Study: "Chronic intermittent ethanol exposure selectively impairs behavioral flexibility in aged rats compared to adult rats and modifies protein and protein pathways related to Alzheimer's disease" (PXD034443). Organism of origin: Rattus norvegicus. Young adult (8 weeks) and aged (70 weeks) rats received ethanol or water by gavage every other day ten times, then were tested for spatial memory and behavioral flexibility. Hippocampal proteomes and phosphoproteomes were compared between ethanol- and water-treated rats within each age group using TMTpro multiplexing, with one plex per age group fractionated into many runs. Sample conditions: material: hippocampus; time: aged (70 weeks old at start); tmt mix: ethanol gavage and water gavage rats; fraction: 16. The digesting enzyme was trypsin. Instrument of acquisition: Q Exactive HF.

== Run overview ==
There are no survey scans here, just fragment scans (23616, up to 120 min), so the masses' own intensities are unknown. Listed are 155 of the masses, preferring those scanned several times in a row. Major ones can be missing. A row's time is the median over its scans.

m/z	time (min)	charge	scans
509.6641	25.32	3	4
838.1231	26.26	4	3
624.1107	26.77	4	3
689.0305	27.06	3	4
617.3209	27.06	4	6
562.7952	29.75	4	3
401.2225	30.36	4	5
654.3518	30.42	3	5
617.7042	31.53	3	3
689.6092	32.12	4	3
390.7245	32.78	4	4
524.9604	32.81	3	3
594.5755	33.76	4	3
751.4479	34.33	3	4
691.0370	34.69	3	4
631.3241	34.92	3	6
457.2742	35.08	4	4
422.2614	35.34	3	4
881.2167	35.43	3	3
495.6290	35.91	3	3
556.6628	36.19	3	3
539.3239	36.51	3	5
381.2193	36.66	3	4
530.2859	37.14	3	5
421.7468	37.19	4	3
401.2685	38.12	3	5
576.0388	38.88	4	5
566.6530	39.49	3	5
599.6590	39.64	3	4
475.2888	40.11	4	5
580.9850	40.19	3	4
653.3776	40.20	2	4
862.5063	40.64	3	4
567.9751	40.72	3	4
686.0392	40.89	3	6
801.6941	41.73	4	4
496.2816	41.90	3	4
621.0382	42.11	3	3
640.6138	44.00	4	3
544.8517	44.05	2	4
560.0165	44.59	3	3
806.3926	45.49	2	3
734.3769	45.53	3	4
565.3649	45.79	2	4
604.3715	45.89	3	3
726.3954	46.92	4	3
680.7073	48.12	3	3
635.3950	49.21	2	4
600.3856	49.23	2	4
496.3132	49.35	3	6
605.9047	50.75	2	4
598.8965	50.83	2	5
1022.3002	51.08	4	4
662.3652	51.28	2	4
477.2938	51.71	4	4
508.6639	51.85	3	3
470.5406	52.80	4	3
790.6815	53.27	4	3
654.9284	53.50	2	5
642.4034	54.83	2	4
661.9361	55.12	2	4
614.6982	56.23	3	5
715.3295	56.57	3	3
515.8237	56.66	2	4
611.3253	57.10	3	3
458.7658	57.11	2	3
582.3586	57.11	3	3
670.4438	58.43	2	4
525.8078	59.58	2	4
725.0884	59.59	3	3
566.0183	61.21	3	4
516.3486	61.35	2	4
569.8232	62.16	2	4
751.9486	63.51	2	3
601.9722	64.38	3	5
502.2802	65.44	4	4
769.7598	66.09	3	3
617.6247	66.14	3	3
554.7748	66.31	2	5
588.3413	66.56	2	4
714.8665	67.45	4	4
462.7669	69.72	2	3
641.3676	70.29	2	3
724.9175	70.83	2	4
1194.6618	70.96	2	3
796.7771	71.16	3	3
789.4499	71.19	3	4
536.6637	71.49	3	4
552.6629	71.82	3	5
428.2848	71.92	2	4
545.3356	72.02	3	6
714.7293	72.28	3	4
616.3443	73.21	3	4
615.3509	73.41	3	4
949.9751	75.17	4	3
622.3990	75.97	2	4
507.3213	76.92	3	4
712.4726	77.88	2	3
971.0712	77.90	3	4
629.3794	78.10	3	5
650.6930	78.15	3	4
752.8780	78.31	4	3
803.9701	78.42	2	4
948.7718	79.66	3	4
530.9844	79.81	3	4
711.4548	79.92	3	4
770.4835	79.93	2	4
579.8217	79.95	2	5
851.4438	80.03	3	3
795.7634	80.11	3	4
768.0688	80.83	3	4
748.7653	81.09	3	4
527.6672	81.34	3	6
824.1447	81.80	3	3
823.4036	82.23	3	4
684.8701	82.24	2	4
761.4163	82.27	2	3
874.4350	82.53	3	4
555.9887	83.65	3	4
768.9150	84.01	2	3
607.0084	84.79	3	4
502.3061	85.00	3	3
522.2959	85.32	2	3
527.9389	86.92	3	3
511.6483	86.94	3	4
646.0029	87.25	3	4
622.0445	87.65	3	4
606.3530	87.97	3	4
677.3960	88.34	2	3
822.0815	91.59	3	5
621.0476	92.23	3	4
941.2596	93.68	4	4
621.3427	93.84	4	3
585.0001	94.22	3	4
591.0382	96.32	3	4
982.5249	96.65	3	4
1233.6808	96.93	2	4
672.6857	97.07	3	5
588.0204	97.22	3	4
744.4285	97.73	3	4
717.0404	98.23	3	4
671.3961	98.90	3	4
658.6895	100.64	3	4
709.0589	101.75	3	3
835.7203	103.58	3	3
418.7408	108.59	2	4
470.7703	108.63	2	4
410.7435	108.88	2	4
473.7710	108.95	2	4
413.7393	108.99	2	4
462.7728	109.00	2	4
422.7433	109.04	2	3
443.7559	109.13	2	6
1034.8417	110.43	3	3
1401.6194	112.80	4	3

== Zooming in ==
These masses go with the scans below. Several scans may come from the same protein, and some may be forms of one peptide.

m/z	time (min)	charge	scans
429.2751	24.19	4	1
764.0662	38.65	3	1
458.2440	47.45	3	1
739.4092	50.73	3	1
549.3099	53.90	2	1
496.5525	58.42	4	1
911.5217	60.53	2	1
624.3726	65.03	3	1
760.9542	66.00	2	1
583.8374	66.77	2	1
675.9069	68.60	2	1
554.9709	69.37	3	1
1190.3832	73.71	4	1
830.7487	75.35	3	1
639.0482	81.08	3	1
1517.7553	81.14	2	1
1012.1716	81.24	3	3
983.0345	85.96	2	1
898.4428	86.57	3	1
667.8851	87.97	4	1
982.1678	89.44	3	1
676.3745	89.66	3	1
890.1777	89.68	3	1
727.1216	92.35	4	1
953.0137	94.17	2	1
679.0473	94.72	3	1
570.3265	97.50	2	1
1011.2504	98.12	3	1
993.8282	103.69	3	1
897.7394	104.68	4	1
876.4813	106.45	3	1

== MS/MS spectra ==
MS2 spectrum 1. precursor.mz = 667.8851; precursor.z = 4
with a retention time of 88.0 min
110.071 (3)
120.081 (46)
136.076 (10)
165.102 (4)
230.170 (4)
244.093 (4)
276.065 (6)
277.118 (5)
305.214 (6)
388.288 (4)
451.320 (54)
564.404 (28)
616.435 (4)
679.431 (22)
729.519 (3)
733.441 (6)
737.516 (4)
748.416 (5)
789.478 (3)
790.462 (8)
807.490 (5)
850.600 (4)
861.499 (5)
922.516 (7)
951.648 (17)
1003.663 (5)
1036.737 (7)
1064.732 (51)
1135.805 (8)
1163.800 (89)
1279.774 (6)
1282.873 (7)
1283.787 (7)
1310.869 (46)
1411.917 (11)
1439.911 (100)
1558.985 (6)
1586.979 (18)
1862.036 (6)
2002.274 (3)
Explained peaks:
451.320 y1
564.404 y2
679.431 y3
807.490 y4
922.516 y5
737.516 b1
850.600 b2
951.648 b3
1064.732 b4
1163.800 b5
1310.869 b6
1439.911 b7
1586.979 b8
1862.036 b10
789.478 y4-H2O
790.462 y4-NH3
1036.737 a4
1135.805 a5
1282.873 a6
1411.917 a7
1558.985 a8
244.093 internal-DQ
276.065 internal-C(+57.02)D
277.118 internal-FE
120.081 immonium F
305.214 tag ion
Putative peptide: (+304.21)-K(+304.21)LTLVFEFC(+57.02)DQDLK(+304.21) (confidence 99%)
From: Cyclin-dependent kinase 5 (Cdk5, Q03114)

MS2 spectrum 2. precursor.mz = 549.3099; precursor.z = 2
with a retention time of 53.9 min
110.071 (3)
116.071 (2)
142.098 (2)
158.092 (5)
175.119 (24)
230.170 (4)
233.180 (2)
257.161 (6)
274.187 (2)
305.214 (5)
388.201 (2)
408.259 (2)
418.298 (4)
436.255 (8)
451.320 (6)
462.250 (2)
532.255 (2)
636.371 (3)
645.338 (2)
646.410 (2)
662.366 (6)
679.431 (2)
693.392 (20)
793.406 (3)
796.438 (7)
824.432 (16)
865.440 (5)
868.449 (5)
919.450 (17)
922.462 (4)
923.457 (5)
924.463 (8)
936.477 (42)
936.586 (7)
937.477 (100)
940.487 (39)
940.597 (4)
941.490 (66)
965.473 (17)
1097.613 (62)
Explained peaks:
175.119 y1
274.187 y2
462.250 y4
662.366 y6
436.255 b1
636.371 b3
693.392 b4
824.432 b5
158.092 y1-NH3
257.161 y2-NH3
388.201 y3-NH3
532.255 y5-NH3
645.338 y6-NH3
408.259 a1
796.438 a5
1097.613 prec
305.214 tag ion
Putative peptide: (+304.21)-MLSGMVR (confidence 99%)
From: Lysine--tRNA ligase (Kars1, Q5XIM7)

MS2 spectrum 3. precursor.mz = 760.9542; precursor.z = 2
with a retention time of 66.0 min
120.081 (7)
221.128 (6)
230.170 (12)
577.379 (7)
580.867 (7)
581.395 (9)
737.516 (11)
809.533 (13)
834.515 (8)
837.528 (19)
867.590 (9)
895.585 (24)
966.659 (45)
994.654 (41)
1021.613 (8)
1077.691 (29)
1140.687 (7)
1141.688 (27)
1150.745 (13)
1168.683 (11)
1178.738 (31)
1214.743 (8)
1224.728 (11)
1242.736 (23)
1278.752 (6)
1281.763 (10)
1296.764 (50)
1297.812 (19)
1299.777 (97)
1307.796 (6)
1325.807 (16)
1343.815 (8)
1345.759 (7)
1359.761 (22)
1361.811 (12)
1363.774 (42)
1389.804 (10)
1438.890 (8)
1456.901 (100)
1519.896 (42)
Explained peaks:
737.516 b1
895.585 b3
994.654 b4
1141.688 b5
1242.736 b6
1389.804 b7
1077.691 b5-CH4SO
1178.738 b6-CH4SO
1224.728 b6-H2O
1325.807 b7-CH4SO
867.590 a3
966.659 a4
1214.743 a6
1361.811 a7
120.081 immonium F
Putative peptide: (+304.21)-K(+304.21)GTVM(+15.99)TFL (confidence 99%)
From: D-dopachrome decarboxylase (Ddt, P80254)

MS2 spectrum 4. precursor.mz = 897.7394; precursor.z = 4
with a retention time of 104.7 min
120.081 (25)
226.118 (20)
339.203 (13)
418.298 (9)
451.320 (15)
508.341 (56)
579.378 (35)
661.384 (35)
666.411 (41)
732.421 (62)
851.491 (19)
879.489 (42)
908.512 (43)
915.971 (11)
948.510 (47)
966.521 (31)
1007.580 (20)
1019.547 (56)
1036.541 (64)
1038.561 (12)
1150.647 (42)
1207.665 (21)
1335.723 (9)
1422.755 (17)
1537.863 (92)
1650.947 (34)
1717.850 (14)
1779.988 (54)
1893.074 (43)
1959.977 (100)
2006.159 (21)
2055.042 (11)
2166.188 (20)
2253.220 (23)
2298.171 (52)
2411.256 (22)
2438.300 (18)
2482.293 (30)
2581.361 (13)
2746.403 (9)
Explained peaks:
451.320 y1
508.341 y2
579.378 y3
666.411 y4
851.491 y6
908.512 y7
1007.580 y8
1779.988 y15
1893.074 y16
2006.159 y17
2166.188 y18
2253.220 y19
2438.300 y21
418.298 b1
661.384 b3
732.421 b4
879.489 b5
966.521 b6
1150.647 b8
1207.665 b9
1335.723 b10
1422.755 b11
1959.977 b15
2298.171 b18
2411.256 b19
2482.293 b20
2581.361 b21
948.510 b6-H2O
1019.547 b7-H2O
2055.042 b16-H2O
226.118 internal-PQ
339.203 internal-LPQ
120.081 immonium F
Putative peptide: (+304.21)-LQDAFSALGQSC(+57.02)LLELPQIAVVGGQSAGK(+304.21), carrying a sodium ion in place of a proton (+21.982 Da) at an undetermined site (confidence 90%)
From: Dynamin-3 (Dnm3, Q08877)

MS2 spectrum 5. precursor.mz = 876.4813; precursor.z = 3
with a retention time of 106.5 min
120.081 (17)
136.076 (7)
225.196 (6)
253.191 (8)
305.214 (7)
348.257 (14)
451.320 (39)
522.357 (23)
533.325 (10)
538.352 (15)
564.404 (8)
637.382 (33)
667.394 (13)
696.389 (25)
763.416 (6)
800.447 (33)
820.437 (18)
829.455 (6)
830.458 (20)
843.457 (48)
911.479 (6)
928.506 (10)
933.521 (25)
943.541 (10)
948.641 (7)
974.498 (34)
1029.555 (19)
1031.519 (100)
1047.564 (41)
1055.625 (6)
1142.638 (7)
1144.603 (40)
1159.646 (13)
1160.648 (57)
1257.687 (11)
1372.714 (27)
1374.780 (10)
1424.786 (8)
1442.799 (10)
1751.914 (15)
Explained peaks:
451.320 y1
522.357 y2
637.382 y3
800.447 y4
928.506 y5
1029.555 y6
1142.638 y7
533.325 b2
696.389 b3
843.457 b4
974.498 b5
1031.519 b6
1144.603 b7
1257.687 b8
1372.714 b9
911.479 y5-NH3
120.081 immonium F
136.076 immonium Y
305.214 tag ion
Putative peptide: (+304.21)-EVYFMGLIDILTQYDAK(+304.21) (confidence 99%)
From: Phosphatidylinositol 5-phosphate 4-kinase type-2 gamma (Pip4k2c, A6HQT5)

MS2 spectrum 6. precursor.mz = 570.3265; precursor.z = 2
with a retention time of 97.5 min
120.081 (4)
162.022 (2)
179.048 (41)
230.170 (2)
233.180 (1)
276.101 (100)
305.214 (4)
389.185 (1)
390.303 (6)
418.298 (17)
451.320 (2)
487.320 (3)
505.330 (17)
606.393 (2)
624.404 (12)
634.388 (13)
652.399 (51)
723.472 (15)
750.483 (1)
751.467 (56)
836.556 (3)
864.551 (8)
Explained peaks:
179.048 y1
276.101 y2
389.185 y3
418.298 b1
505.330 b2
652.399 b3
751.467 b4
864.551 b5
487.320 b2-H2O
634.388 b3-H2O
390.303 a1
624.404 a3
723.472 a4
836.556 a5
120.081 immonium F
305.214 tag ion
Putative peptide: (+304.21)-ISFVIPC(+57.02) (confidence 99%)
From: Scrapie-responsive protein 1 (Scrg1, Q9Z0K6)

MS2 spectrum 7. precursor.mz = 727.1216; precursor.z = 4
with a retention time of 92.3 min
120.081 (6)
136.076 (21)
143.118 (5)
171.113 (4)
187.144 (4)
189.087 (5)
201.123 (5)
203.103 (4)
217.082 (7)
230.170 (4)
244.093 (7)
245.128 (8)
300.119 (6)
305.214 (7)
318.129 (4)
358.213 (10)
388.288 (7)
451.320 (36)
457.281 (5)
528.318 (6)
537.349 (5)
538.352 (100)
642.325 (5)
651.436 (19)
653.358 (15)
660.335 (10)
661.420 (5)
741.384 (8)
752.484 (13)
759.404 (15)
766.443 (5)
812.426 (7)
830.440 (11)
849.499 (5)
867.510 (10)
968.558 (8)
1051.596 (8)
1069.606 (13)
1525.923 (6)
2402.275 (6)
Explained peaks:
451.320 y1
538.352 y2
651.436 y3
752.484 y4
867.510 y5
968.558 y6
1069.606 y7
189.087 b2
660.335 b6
759.404 b7
830.440 b8
849.499 y5-H2O
1051.596 y7-H2O
642.325 b6-H2O
812.426 b8-H2O
143.118 internal-VA-CO
171.113 internal-VA
201.123 internal-VT
203.103 internal-TT
217.082 internal-SE
244.093 internal-QD
245.128 internal-PF
300.119 internal-TTD-H2O
318.129 internal-TTD
358.213 internal-PFL
457.281 internal-PFLV
528.318 internal-PFLVA
120.081 immonium F
136.076 immonium Y
305.214 tag ion
Putative peptide: TSNPFLVAVQDSEADYVTTDTLSK(+304.21) (confidence 90%)
From: Reticulon-4 (Rtn4, Q9JK11)

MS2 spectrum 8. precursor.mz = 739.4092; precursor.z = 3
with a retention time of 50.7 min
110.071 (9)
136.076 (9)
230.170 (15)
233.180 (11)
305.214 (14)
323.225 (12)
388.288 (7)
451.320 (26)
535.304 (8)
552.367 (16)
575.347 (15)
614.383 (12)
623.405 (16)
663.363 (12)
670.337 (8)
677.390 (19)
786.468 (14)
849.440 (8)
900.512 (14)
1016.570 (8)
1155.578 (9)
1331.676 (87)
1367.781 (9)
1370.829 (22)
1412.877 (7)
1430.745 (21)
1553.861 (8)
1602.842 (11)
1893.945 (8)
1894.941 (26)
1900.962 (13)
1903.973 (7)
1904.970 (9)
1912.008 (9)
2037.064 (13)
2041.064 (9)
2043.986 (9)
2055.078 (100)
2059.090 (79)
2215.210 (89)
Explained peaks:
451.320 y1
552.367 y2
623.405 y3
786.468 y4
677.390 b3
1016.570 b6
1331.676 b9
1430.745 b10
535.304 b7-H2O(2+)
136.076 immonium Y
305.214 tag ion
Putative peptide: (+304.21)-RTDIPEAEDVYATK(+304.21) (confidence 99%)
From: Leucine-rich repeat LGI family, member 4 (Lgi4, F7FDT1)

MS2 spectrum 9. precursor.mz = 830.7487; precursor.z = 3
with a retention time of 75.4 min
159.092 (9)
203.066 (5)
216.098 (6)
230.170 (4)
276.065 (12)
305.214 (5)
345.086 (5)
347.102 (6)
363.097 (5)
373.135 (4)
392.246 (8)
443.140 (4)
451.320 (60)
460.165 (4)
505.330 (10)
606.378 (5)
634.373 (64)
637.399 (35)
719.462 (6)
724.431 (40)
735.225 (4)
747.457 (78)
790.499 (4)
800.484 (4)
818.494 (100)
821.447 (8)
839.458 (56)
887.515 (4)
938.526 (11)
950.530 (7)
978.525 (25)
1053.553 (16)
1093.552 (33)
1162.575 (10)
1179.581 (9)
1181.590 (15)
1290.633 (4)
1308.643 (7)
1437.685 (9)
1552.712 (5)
Explained peaks:
451.320 y1
637.399 y2
724.431 y3
839.458 y4
938.526 y5
1053.553 y6
392.246 b1
505.330 b2
634.373 b3
747.457 b4
818.494 b5
978.525 b6
1093.552 b7
1308.643 b9
1437.685 b10
1552.712 b11
821.447 y4-H2O
800.484 b5-H2O
1162.575 b8-H2O
1290.633 b9-H2O
606.378 a3
719.462 a4
790.499 a5
950.530 a6
203.066 internal-DS
216.098 internal-SQ
276.065 internal-C(+57.02)D
345.086 internal-C(+57.02)DS-H2O
347.102 internal-AC(+57.02)D
363.097 internal-C(+57.02)DS
373.135 internal-QED
460.165 internal-DSQE
159.092 immonium W
305.214 tag ion
Putative peptide: (+304.21)-SLELAC(+57.02)DSQEDVDSWK(+304.21) (confidence 99%)
From: Dynamin-3 (Dnm3, Q08877)

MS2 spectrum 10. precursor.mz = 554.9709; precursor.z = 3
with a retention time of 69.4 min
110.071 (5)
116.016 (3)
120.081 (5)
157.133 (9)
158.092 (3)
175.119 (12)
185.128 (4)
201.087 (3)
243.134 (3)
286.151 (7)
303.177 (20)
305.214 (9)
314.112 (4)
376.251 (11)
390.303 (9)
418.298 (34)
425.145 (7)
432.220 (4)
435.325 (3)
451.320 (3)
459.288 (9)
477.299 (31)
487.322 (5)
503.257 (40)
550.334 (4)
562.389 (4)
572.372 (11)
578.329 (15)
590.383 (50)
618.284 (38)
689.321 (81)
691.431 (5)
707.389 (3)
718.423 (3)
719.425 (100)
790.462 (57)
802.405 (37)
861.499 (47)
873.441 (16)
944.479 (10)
Explained peaks:
175.119 y1
303.177 y2
432.220 y3
503.257 y4
618.284 y5
689.321 y6
802.405 y7
873.441 y8
944.479 y9
376.251 b1
477.299 b2
590.383 b3
719.425 b4
790.462 b5
861.499 b6
158.092 y1-NH3
286.151 y2-NH3
459.288 b2-H2O
572.372 b3-H2O
562.389 a3
691.431 a4
157.133 internal-AI-CO
185.128 internal-AI
201.087 internal-EA
243.134 internal-LE
305.214 tag ion
Putative peptide: (+304.21)-ATLEAAIADAEQR (confidence 99%)
From: Keratin, type II cytoskeletal 8 (Krt8, Q10758) (or a close relative)

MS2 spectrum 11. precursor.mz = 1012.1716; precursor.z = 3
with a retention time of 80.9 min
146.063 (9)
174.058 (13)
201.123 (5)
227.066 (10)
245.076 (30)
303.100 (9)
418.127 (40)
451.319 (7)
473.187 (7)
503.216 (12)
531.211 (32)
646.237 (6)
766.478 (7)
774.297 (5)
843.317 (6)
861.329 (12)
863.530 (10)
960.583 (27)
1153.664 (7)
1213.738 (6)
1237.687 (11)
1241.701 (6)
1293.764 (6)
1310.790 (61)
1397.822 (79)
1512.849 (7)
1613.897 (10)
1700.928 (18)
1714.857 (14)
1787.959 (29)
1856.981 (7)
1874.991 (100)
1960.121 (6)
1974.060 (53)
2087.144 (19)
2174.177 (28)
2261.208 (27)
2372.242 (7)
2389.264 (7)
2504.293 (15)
Explained peaks:
451.319 y1
766.478 y4
863.530 y5
960.583 y6
1213.738 y8
1310.790 y9
1397.822 y10
1512.849 y11
1613.897 y12
1700.928 y13
1787.959 y14
1874.991 y15
1974.060 y16
2087.144 y17
2174.177 y18
2261.208 y19
2389.264 y20
2504.293 y21
174.058 b1
303.100 b2
418.127 b3
531.211 b4
646.237 b5
774.297 b6
861.329 b7
1293.764 y9-NH3
1856.981 y15-H2O
2372.242 y20-NH3
843.317 b7-H2O
146.063 a1
503.216 a4
201.123 internal-SL
227.066 internal-ED-H2O
245.076 internal-ED
473.187 internal-EDID
Putative peptide: (+42.01)-MEDIDQSSLVSSSTDSPPRPPPAFK(+304.21) (confidence 99%)
From: Reticulon-4 (Rtn4, Q9JK11)

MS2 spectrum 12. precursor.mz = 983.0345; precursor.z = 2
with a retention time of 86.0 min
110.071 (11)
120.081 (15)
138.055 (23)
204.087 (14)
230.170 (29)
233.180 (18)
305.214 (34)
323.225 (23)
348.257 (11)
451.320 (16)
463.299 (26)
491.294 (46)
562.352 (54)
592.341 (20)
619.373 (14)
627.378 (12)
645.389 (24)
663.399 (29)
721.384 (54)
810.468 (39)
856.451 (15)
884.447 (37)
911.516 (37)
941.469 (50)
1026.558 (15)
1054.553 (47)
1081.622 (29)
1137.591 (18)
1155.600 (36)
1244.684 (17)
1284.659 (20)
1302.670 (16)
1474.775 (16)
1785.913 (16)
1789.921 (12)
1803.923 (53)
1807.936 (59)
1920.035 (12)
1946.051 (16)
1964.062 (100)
Explained peaks:
451.320 y1
562.352 y2
663.399 y3
810.468 y4
911.516 y5
1081.622 y7
1244.684 y8
1474.775 y10
491.294 b1
592.341 b2
721.384 b3
884.447 b4
941.469 b5
1054.553 b6
1155.600 b7
1302.670 b8
645.389 y3-H2O
1137.591 b7-H2O
1284.659 b8-H2O
463.299 a1
856.451 a4
1026.558 a6
120.081 immonium F
305.214 tag ion
Putative peptide: (+304.21)-WTEYGLTFTE(-18.01)K(+304.21) (confidence 80%); alternatively (+304.21)-WTEYGLTFT(-18.01)EK(+304.21) (confidence 10%)
From: Non-selective voltage-gated ion channel VDAC1 (Vdac1, Q9Z2L0)

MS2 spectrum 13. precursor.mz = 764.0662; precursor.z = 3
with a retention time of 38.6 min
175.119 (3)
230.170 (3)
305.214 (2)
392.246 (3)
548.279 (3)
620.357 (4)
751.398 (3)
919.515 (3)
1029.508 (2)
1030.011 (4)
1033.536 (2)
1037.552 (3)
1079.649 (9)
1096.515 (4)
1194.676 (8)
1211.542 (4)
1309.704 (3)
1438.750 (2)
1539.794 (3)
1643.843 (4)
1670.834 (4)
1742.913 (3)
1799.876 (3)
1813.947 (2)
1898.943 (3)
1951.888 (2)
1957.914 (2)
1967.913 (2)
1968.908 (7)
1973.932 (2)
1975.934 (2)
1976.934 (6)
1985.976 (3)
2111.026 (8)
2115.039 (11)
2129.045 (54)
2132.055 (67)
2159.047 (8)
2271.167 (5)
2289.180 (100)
Explained peaks:
175.119 y1
548.279 y5
1079.649 y7
1194.676 y8
1309.704 y9
1438.750 y10
1539.794 y11
1670.834 y12
1799.876 y13
1898.943 y14
392.246 b1
620.357 b3
751.398 b4
1096.515 b7
1211.542 b8
1643.843 b9
1742.913 b10
1813.947 b11
305.214 tag ion
Putative peptide: (+304.21)-SVEMTEDDK(+304.21)VAQSSR (confidence 99%)
From: Serine/threonine-protein kinase WNK3 (Wnk3, A0A1W2Q671)

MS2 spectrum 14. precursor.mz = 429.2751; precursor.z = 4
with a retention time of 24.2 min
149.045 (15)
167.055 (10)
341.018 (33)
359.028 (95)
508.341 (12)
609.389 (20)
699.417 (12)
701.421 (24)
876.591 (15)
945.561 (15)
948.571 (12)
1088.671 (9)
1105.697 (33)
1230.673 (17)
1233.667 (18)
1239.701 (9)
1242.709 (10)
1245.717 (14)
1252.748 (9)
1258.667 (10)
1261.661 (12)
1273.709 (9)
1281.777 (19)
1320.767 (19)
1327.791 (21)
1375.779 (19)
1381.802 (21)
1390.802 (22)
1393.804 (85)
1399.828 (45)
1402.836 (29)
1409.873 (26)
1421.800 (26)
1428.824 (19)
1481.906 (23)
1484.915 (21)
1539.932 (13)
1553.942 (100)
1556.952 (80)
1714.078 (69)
Explained peaks:
508.341 y2
609.389 y3
1105.697 b4
1088.671 b4-NH3
1714.078 prec
Putative peptide: (+304.21)-RPDK(+304.21)TGK(+304.21) (confidence 35%); alternatively (+304.21)-K(+304.21)RPDTGK(+304.21) (confidence 25%)

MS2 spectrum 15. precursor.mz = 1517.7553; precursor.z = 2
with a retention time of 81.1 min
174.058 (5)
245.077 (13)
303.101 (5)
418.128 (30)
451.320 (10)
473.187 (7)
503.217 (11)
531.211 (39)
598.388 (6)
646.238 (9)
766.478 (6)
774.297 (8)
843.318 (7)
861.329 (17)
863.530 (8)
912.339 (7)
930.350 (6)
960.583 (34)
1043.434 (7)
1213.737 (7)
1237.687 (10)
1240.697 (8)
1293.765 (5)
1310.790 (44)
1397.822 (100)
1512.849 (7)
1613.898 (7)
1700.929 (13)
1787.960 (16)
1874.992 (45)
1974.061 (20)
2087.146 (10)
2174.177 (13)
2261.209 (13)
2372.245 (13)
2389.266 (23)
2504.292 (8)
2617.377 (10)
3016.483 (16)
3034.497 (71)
Same neutral mass as scan 11, in a different charge state and at about the same time. The peaks in common include scan 11's y14, y15, y16, y17, y18, y19, y20 and y21.
Explained peaks:
451.320 y1
598.388 y2
766.478 y4
863.530 y5
960.583 y6
1213.737 y8
1310.790 y9
1397.822 y10
1512.849 y11
1613.898 y12
1700.929 y13
1787.960 y14
1874.992 y15
1974.061 y16
2087.146 y17
2174.177 y18
2261.209 y19
2389.266 y20
2504.292 y21
2617.377 y22
174.058 b1
303.101 b2
418.128 b3
531.211 b4
646.238 b5
774.297 b6
861.329 b7
1293.765 y9-NH3
2372.245 y20-NH3
843.318 b7-H2O
930.350 b8-H2O
1043.434 b9-H2O
503.217 a4
3034.497 prec
245.077 internal-ED
473.187 internal-EDID
Putative peptide: (+42.01)-MEDIDQSSLVSSSTDSPPRPPPAFK(+304.21) (confidence 99%)
From: Reticulon-4 (Rtn4, Q9JK11)

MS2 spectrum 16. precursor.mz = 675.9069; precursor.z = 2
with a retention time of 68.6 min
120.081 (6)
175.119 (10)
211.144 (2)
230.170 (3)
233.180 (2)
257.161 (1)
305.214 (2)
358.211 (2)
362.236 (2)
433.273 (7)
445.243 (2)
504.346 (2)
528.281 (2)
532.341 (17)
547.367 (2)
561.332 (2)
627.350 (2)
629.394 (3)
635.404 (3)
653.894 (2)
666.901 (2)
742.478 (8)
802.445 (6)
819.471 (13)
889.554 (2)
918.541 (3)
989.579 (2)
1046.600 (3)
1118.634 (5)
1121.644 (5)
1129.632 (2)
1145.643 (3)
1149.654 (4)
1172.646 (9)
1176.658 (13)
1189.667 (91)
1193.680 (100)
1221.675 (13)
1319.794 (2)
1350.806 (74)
Explained peaks:
175.119 y1
819.471 y7
918.541 y8
989.579 y9
362.236 b1
433.273 b2
532.341 b3
629.394 b4
742.478 b5
889.554 b6
257.161 y2-NH3
358.211 y3-NH3
445.243 y4-NH3
802.445 y7-NH3
504.346 a3
666.901 prec-H2O(2+)
1350.806 prec
120.081 immonium F
305.214 tag ion
Putative peptide: (+304.21)-GAVPLFSTVR (confidence 99%)
From: Protein TANC2 (Tanc2, F1LTE0)

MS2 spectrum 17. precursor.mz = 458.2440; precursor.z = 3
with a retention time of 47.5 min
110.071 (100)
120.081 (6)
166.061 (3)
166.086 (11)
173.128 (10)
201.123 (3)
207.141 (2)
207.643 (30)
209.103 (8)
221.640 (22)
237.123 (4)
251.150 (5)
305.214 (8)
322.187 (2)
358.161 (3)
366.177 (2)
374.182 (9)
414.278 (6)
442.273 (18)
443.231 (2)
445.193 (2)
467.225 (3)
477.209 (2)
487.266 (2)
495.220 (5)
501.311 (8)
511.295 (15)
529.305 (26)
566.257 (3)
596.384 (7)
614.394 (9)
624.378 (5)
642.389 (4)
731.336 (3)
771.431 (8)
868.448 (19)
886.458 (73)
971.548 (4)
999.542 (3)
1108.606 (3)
Explained peaks:
166.086 y1
237.123 y2
374.182 y3
487.266 y4
731.336 y6
442.273 b1
221.640 b1(2+)
529.305 b2
642.389 b3
771.431 b4
886.458 b5
999.542 b6
511.295 b2-H2O
624.378 b3-H2O
868.448 b5-H2O
414.278 a1
501.311 a2
614.394 a3
971.548 a6
173.128 internal-SI-CO
201.123 internal-SI
209.103 internal-HA
251.150 internal-IH
322.187 internal-IHA
358.161 internal-IED
366.177 internal-DIH
445.193 internal-SIED
495.220 internal-EDIH
110.071 immonium H
120.081 immonium F
305.214 tag ion
Putative peptide: (+304.21)-HSIEDIHAF (confidence 99%)
From: Family with sequence similarity 114, member A2 (Fam114a2, A0ABK0LAK6)

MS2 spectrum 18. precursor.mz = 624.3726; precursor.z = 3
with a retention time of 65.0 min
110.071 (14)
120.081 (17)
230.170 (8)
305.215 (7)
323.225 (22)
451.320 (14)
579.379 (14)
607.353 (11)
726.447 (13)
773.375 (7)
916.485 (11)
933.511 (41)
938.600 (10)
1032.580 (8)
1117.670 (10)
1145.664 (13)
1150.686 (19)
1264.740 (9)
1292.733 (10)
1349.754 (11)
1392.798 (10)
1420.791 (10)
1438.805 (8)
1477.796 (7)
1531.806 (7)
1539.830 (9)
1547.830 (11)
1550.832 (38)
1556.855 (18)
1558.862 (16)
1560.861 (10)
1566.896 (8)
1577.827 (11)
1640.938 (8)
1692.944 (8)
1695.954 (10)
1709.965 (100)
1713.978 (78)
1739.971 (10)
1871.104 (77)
Explained peaks:
451.320 y1
579.379 y3
726.447 y4
938.600 y6
1150.686 y8
933.511 b5
1032.580 b6
1145.664 b7
1292.733 b8
1349.754 b9
1420.791 b10
607.353 b2-NH3
916.485 b5-NH3
1117.670 a7
1264.740 a8
1392.798 a10
1871.104 prec
120.081 immonium F
305.215 tag ion
Putative peptide: (+304.21)-YRPPDVLFGAK(+304.21) (confidence 99%)
From: Cyclin-dependent kinase 5 (Cdk5, Q03114)

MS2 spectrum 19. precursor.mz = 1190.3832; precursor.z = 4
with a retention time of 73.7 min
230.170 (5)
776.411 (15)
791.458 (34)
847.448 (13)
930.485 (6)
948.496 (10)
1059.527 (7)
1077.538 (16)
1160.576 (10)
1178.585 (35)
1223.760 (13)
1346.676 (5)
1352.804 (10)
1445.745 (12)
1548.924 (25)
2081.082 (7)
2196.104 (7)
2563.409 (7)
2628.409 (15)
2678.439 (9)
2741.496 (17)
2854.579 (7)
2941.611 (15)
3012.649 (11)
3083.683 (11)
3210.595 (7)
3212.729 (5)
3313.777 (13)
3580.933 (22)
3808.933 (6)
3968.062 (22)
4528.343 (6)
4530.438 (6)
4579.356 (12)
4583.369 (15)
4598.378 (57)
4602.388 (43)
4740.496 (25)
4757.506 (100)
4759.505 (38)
Explained peaks:
791.458 y4
1223.760 y5
1352.804 y6
1548.924 y8
2081.082 y12
2196.104 y13
2628.409 y14
2741.496 y15
2854.579 y16
2941.611 y17
3012.649 y18
3083.683 y19
3212.729 y20
3313.777 y21
3580.933 y24
4530.438 y30
776.411 b4
847.448 b5
948.496 b6
1077.538 b7
1178.585 b8
1346.676 b10
1445.745 b11
2563.409 b19
2678.439 b20
3210.595 b24
3968.062 b28
930.485 b6-H2O
1059.527 b7-H2O
1160.576 b8-H2O
Putative peptide: (+42.01)-ADK(+304.21)DATETPAVTEAASILK(+304.21)DENC(+57.02)EPVEK(+304.21)PENK(+304.21) (confidence 99%)
From: Family with sequence similarity 114, member A2 (Fam114a2, A0ABK0LAK6)

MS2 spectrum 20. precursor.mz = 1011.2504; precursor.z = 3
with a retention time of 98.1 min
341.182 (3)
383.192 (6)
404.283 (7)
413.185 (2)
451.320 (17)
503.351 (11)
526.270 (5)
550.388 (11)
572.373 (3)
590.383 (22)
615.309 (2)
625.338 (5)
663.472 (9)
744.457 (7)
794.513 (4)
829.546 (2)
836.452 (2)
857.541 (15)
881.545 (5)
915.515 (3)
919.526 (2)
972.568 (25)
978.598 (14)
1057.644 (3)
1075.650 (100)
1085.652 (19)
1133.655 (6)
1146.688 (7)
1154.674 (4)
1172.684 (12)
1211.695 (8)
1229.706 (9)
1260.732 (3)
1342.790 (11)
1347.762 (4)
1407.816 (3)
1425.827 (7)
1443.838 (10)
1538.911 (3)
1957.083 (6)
Explained peaks:
451.320 y1
550.388 y2
663.472 y3
794.513 y4
881.545 y5
978.598 y6
1075.650 y7
1146.688 y8
1260.732 y9
1347.762 y10
404.283 b1
503.351 b2
590.383 b3
744.457 b5
857.541 b6
972.568 b7
1085.652 b8
1172.684 b9
1229.706 b10
1342.790 b11
1443.838 b12
1957.083 b17
1057.644 y7-H2O
572.373 b3-H2O
1154.674 b9-H2O
1211.695 b10-H2O
1425.827 b12-H2O
1538.911 b13-H2O
829.546 a6
341.182 internal-VSPG
383.192 internal-PGID
413.185 internal-PPSM
526.270 internal-PPSML
625.338 internal-PPSMLV
Putative peptide: (+304.21)-VVSPGIDLSGLTLQSNAPPSMLVK(+304.21) (confidence 99%)
From: Mothers against decapentaplegic homolog 4 (Smad4, O70437)

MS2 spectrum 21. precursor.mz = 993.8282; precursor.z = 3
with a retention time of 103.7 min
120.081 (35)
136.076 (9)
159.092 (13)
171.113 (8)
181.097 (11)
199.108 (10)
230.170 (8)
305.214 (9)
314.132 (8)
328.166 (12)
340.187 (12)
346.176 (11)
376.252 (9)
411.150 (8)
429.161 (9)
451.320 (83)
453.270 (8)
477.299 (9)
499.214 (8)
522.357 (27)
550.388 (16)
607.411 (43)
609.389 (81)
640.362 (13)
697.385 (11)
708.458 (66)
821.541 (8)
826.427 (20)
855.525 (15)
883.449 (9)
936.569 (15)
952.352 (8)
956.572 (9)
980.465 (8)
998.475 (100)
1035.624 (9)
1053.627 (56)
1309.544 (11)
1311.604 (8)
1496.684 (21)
Explained peaks:
451.320 y1
522.357 y2
609.389 y3
708.458 y4
855.525 y5
956.572 y6
1053.627 y7
1309.544 b12
1035.624 y7-H2O
429.161 b4-H2O
952.352 b9-H2O
171.113 internal-PT-CO
181.097 internal-PT-H2O
199.108 internal-PT
328.166 internal-FPT-H2O
340.187 internal-PIE
346.176 internal-FPT
453.270 internal-PIEI
120.081 immonium F
305.214 tag ion
Putative peptide: ESETFSDSSPIEIIDEFPTFVSAK(+304.21) (confidence 90%)
From: Reticulon-4 (Rtn4, Q9JK11)

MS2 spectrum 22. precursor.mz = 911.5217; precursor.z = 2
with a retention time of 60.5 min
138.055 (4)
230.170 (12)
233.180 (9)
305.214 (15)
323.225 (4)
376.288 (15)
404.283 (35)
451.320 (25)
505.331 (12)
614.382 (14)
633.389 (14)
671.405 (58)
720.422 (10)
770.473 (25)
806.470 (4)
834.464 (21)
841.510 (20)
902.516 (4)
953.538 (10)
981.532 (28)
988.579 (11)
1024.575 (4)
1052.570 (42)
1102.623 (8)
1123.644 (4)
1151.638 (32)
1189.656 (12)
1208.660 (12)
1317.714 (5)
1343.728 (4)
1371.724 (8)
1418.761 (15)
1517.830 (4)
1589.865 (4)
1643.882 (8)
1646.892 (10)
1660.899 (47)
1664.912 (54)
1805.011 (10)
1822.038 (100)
Explained peaks:
451.320 y1
614.382 y2
671.405 y3
770.473 y4
841.510 y5
988.579 y6
1102.623 y7
1189.656 y8
1317.714 y9
1418.761 y10
404.283 b1
505.331 b2
633.389 b3
720.422 b4
834.464 b5
981.532 b6
1052.570 b7
1151.638 b8
1208.660 b9
1371.724 b10
376.288 a1
806.470 a5
953.538 a6
1024.575 a7
1123.644 a8
1343.728 a10
902.516 prec-H2O(2+)
1822.038 prec
305.214 tag ion
Putative peptide: (+304.21)-VTQSNFAVGYK(+304.21) (confidence 99%)
From: Non-selective voltage-gated ion channel VDAC1 (Vdac1, Q9Z2L0)

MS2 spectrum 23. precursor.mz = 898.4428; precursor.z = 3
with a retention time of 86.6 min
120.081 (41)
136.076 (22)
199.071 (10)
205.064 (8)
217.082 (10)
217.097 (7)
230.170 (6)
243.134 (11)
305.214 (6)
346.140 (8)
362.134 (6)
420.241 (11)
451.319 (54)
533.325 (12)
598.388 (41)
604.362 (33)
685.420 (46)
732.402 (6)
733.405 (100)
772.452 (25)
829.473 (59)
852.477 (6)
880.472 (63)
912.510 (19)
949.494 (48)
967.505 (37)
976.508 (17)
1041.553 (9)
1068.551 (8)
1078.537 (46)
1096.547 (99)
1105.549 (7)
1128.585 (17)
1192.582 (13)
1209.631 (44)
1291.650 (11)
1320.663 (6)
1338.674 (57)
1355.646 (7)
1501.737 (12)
Explained peaks:
451.319 y1
598.388 y2
685.420 y3
772.452 y4
829.473 y5
976.508 y6
1105.549 y7
1192.582 y8
1355.646 y9
420.241 b1
533.325 b2
604.362 b3
733.405 b4
880.472 b5
967.505 b6
1096.547 b7
1209.631 b8
1338.674 b9
1501.737 b10
912.510 y6-CH4SO
1041.553 y7-CH4SO
1128.585 y8-CH4SO
1291.650 y9-CH4SO
949.494 b6-H2O
1078.537 b7-H2O
1320.663 b9-H2O
852.477 a5
1068.551 a7
199.071 internal-SE-H2O
205.064 internal-M(+15.99)G
217.082 internal-SE
243.134 internal-EL
120.081 immonium F
136.076 immonium Y
305.214 tag ion
Putative peptide: (+304.21)-DLAEFSELEYSEM(+15.99)GSSFK(+304.21) (confidence 99%)
From: Reticulon-4 (Rtn4, Q9JK11)

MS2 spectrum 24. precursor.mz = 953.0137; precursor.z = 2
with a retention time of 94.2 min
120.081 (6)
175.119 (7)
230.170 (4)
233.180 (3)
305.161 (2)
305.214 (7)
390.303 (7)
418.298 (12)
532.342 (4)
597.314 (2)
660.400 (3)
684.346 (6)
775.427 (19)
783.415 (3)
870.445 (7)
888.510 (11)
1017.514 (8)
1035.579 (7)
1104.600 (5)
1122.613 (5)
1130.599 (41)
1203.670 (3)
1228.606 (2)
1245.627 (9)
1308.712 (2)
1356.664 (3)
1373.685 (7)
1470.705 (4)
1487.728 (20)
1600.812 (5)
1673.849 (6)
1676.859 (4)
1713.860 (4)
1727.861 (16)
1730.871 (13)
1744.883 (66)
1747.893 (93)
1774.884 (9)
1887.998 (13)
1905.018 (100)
Explained peaks:
175.119 y1
597.314 y4
684.346 y5
783.415 y6
870.445 y7
1017.514 y8
1130.599 y9
1245.627 y10
1373.685 y11
1487.728 y12
418.298 b1
532.342 b2
660.400 b3
775.427 b4
888.510 b5
1035.579 b6
1122.613 b7
1308.712 b9
305.161 y2-NH3
1228.606 y10-NH3
1356.664 y11-NH3
1470.705 y12-NH3
1104.600 b7-H2O
1203.670 b8-H2O
390.303 a1
1905.018 prec
120.081 immonium F
305.214 tag ion
Putative peptide: (+304.21)-LNQDLFSVSFQFR (confidence 99%)
From: Contactin associated protein 2 (Cntnap2, A0A8I6GH02)

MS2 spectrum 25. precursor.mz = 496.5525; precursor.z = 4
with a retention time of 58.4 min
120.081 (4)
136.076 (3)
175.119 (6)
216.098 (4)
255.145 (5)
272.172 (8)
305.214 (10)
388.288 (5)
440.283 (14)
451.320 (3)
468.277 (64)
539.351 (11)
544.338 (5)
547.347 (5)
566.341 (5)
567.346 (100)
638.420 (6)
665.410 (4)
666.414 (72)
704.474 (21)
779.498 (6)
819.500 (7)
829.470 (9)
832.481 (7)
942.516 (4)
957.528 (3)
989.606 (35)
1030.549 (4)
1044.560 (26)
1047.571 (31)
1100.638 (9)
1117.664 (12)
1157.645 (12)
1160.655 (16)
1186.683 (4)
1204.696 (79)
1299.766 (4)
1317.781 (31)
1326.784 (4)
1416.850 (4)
Explained peaks:
175.119 y1
272.172 y2
704.474 y3
819.500 y4
989.606 y6
1117.664 y7
1204.696 y8
1317.781 y9
1416.850 y10
468.277 b1
567.346 b2
666.414 b3
779.498 b4
255.145 y2-NH3
1100.638 y7-NH3
1186.683 y8-H2O
1299.766 y9-H2O
440.283 a1
539.351 a2
638.420 a3
216.098 internal-SQ
136.076 immonium Y
305.214 tag ion
Putative peptide: (+304.21)-YVVISQGLDK(+304.21)PR (confidence 99%)
From: Prolow-density lipoprotein receptor-related protein 1 (Lrp1, G3V928)

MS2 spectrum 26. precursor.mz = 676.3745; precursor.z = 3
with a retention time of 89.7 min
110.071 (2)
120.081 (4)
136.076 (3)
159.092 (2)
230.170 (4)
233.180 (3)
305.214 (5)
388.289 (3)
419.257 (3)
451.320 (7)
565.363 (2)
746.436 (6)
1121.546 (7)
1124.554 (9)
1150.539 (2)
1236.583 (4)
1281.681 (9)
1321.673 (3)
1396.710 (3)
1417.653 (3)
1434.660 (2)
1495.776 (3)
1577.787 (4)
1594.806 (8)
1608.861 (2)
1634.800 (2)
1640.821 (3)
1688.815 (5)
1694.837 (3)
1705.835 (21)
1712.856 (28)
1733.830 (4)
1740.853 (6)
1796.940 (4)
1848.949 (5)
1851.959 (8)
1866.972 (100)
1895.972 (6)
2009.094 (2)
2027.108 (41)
Explained peaks: no assignments
Putative peptide: none found

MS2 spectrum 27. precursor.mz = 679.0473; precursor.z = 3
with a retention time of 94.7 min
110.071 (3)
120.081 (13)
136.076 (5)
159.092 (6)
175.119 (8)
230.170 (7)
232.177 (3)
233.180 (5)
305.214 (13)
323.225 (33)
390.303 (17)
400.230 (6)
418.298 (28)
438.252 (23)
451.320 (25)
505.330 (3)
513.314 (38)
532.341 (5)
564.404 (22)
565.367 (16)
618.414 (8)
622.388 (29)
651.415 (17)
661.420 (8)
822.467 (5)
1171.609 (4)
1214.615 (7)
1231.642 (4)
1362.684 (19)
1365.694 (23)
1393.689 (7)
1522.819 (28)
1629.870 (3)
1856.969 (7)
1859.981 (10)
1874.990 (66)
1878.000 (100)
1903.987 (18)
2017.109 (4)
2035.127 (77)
Explained peaks:
175.119 y1
400.230 y4
513.314 y5
1231.642 y12
1629.870 y15
505.330 b2
618.414 b3
1522.819 b11
1214.615 y12-NH3
2035.127 prec
159.092 immonium W
305.214 tag ion
Putative peptide: (+304.21)-TVLWPNGLSLDIPAGR with a sodium ion in place of a proton (+21.982 Da) (unlocalised) (confidence 40%)
From: Prolow-density lipoprotein receptor-related protein 1 (Lrp1, G3V928), if the peptide is right

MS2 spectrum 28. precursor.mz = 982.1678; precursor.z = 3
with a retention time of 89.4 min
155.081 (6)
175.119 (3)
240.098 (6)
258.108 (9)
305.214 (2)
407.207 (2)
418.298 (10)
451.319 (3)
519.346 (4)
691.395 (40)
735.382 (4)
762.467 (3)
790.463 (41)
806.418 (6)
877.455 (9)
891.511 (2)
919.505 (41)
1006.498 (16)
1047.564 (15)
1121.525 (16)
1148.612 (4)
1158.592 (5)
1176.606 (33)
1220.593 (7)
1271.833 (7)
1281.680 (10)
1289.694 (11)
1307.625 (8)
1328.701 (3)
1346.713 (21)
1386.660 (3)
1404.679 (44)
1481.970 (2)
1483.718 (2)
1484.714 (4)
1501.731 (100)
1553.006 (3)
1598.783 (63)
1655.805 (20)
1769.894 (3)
Explained peaks:
175.119 y1
407.207 y3
735.382 y6
806.418 y7
877.455 y8
1006.498 y9
1121.525 y10
1220.593 y11
1307.625 y12
1404.679 y13
1501.731 y14
1598.783 y15
1655.805 y16
418.298 b1
519.346 b2
691.395 b4
790.463 b5
919.505 b6
1047.564 b7
1176.606 b8
1289.694 b9
1346.713 b10
1386.660 y13-H2O
1483.718 y14-H2O
1484.714 y14-NH3
1158.592 b8-H2O
1328.701 b10-H2O
762.467 a5
891.511 a6
1148.612 a8
155.081 internal-GP
240.098 internal-EQ-H2O
258.108 internal-EQ
305.214 tag ion
Putative peptide: (+304.21)-LTGDVEQELGPPPSVDEAANTLMTR (confidence 99%)
From: a variant or close relative of Protein TANC2 (Tanc2, F1LTE0)

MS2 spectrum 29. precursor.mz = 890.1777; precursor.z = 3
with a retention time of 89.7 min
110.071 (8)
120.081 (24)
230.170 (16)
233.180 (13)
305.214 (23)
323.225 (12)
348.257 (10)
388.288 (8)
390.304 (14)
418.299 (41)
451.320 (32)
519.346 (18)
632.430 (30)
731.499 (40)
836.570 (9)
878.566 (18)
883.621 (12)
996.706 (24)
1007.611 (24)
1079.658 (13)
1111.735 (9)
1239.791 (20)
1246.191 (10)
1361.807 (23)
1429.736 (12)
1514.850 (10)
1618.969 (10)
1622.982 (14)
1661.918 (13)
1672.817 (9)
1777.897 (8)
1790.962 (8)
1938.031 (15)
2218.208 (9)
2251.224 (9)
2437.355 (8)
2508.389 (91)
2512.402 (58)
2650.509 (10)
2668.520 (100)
Explained peaks:
451.320 y1
883.621 y2
996.706 y3
1111.735 y4
1239.791 y5
1514.850 y7
1661.918 y8
1790.962 y9
1938.031 y10
2251.224 y13
418.299 b1
519.346 b2
632.430 b3
731.499 b4
878.566 b5
1007.611 b6
1429.736 b9
1672.817 b11
2218.208 b13
390.304 a1
2668.520 prec
120.081 immonium F
305.214 tag ion
Putative peptide: (+304.21)-LTLVFEFC(+57.02)DQDLK(+304.21)K(+304.21) (confidence 99%)
From: Cyclin-dependent kinase 5 (Cdk5, Q03114)

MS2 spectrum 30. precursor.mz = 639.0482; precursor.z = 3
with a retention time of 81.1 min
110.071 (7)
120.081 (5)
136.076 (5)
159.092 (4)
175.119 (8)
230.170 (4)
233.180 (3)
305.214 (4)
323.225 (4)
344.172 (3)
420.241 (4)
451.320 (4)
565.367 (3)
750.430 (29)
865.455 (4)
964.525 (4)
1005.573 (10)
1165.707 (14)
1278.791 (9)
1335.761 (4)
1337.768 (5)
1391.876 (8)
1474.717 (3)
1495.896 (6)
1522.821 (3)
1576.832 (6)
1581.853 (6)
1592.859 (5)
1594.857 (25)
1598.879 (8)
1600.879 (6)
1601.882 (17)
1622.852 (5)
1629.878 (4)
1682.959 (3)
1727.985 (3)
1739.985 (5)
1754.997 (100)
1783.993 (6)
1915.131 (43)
Explained peaks:
175.119 y1
750.430 y5
865.455 y6
964.525 y7
1495.896 y9
420.241 b1
1165.707 b5
1278.791 b6
1391.876 b7
344.172 y2-NH3
1915.131 prec
136.076 immonium Y
159.092 immonium W
305.214 tag ion
Putative peptide: (+304.21)-DK(+304.21)VVDLLYWR (confidence 99%)
From: a variant or close relative of Reticulon-4 (Rtn4, Q9JK11)

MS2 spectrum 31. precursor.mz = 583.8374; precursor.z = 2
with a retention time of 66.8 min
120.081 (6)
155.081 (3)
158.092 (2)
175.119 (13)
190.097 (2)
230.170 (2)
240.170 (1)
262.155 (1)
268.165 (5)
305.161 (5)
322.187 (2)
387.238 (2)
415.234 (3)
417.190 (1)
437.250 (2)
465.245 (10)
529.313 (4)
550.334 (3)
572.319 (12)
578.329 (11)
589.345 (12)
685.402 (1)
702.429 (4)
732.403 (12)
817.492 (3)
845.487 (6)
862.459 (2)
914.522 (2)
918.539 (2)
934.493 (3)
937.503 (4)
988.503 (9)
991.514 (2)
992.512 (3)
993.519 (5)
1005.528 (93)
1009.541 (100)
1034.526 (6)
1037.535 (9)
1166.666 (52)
Explained peaks:
175.119 y1
322.187 y2
589.345 y5
702.429 y6
465.245 b1
578.329 b2
732.403 b4
845.487 b5
158.092 y1-NH3
305.161 y2-NH3
572.319 y5-NH3
685.402 y6-NH3
437.250 a1
550.334 a2
817.492 a5
1166.666 prec
268.165 internal-IPG
415.234 internal-PGIF
120.081 immonium F
Putative peptide: (+304.21)-C(+57.02)IPGIFR (confidence 99%)
From: Prolow-density lipoprotein receptor-related protein 1 (Lrp1, G3V928)

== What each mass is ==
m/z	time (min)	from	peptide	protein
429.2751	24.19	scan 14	(+304.21)-RPDK(+304.21)TGK(+304.21) (only a guess)	-
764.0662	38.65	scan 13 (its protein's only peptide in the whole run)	(+304.21)-SVEMTEDDK(+304.21)VAQSSR	Wnk3 (rests on one peptide)
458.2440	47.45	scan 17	(+304.21)-HSIEDIHAF	Fam114a2
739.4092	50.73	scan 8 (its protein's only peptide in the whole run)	(+304.21)-RTDIPEAEDVYATK(+304.21)	Lgi4 (rests on one peptide)
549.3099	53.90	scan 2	(+304.21)-MLSGMVR	Kars1
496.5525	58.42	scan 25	(+304.21)-YVVISQGLDK(+304.21)PR	Lrp1
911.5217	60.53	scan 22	(+304.21)-VTQSNFAVGYK(+304.21)	Vdac1
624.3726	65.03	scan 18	(+304.21)-YRPPDVLFGAK(+304.21)	Cdk5
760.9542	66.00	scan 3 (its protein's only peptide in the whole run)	(+304.21)-K(+304.21)GTVM(+15.99)TFL	Ddt (rests on one peptide)
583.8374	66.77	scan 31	(+304.21)-C(+57.02)IPGIFR	Lrp1
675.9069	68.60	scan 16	(+304.21)-GAVPLFSTVR	Tanc2
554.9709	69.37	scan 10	(+304.21)-ATLEAAIADAEQR	Krt8 (or a close relative)
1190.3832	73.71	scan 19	(+42.01)-ADK(+304.21)DATETPAVTEAASILK(+304.21)DENC(+57.02)EPVEK(+304.21)PENK(+304.21)	Fam114a2
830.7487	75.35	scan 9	(+304.21)-SLELAC(+57.02)DSQEDVDSWK(+304.21)	Dnm3
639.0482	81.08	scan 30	(+304.21)-DK(+304.21)VVDLLYWR	a variant or close relative of Rtn4
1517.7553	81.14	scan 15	(+42.01)-MEDIDQSSLVSSSTDSPPRPPPAFK(+304.21)	Rtn4
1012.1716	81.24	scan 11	(+42.01)-MEDIDQSSLVSSSTDSPPRPPPAFK(+304.21)	Rtn4
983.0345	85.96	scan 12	(+304.21)-WTEYGLTFTE(-18.01)K(+304.21) (site uncertain)	Vdac1
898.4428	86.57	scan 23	(+304.21)-DLAEFSELEYSEM(+15.99)GSSFK(+304.21)	Rtn4
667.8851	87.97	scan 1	(+304.21)-K(+304.21)LTLVFEFC(+57.02)DQDLK(+304.21)	Cdk5
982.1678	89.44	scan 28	(+304.21)-LTGDVEQELGPPPSVDEAANTLMTR	a variant or close relative of Tanc2
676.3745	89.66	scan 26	unlabelled	-
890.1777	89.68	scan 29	(+304.21)-LTLVFEFC(+57.02)DQDLK(+304.21)K(+304.21)	Cdk5
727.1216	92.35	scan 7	TSNPFLVAVQDSEADYVTTDTLSK(+304.21)	Rtn4
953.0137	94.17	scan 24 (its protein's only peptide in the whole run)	(+304.21)-LNQDLFSVSFQFR	Cntnap2 (rests on one peptide)
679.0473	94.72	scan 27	(+304.21)-TVLWPNGLSLDIPAGR + a sodium ion in place of a proton (+21.982 Da) (site open) (only a guess)	Lrp1, if the peptide is right
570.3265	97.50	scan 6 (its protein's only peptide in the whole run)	(+304.21)-ISFVIPC(+57.02)	Scrg1 (rests on one peptide)
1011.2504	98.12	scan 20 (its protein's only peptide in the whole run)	(+304.21)-VVSPGIDLSGLTLQSNAPPSMLVK(+304.21)	Smad4 (rests on one peptide)
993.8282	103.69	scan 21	ESETFSDSSPIEIIDEFPTFVSAK(+304.21)	Rtn4
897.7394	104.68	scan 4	(+304.21)-LQDAFSALGQSC(+57.02)LLELPQIAVVGGQSAGK(+304.21) with a sodium ion in place of a proton (+21.982 Da) (unlocalised)	Dnm3
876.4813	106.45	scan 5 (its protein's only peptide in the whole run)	(+304.21)-EVYFMGLIDILTQYDAK(+304.21)	Pip4k2c (rests on one peptide)

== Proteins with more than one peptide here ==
- Scans 1, 18 and 29: 3 peptides of Cyclin-dependent kinase 5 (Cdk5, Q03114). These scans cover residues 75-89 and 167-177 of its 292 residues.
- Scans 4 and 9: 2 peptides of Dynamin-3 (Dnm3, Q08877). These scans cover residues 16-44 and 608-623 of its 869 residues.
- Scans 7, 11, 15, 21, 23 and 30: 5 peptides of Reticulon-4 (Rtn4, Q9JK11) or of its close relatives.
- Scans 12 and 22: 2 peptides of Non-selective voltage-gated ion channel VDAC1 (Vdac1, Q9Z2L0). These scans cover residues 64-74 and 164-174 of its 283 residues.
- Scans 16 and 28: 2 peptides of Protein TANC2 (Tanc2, F1LTE0) or of its close relatives.
- Scans 17 and 19: 2 peptides of Family with sequence similarity 114, member A2 (Fam114a2, A0ABK0LAK6). These scans cover residues 10-41 and 367-375 of its 499 residues.
- Scans 25 and 31: 2 peptides of Prolow-density lipoprotein receptor-related protein 1 (Lrp1, G3V928). These scans cover residues 2001-2012 and 3427-3433 of its 4545 residues. Scan 27 may belong here too.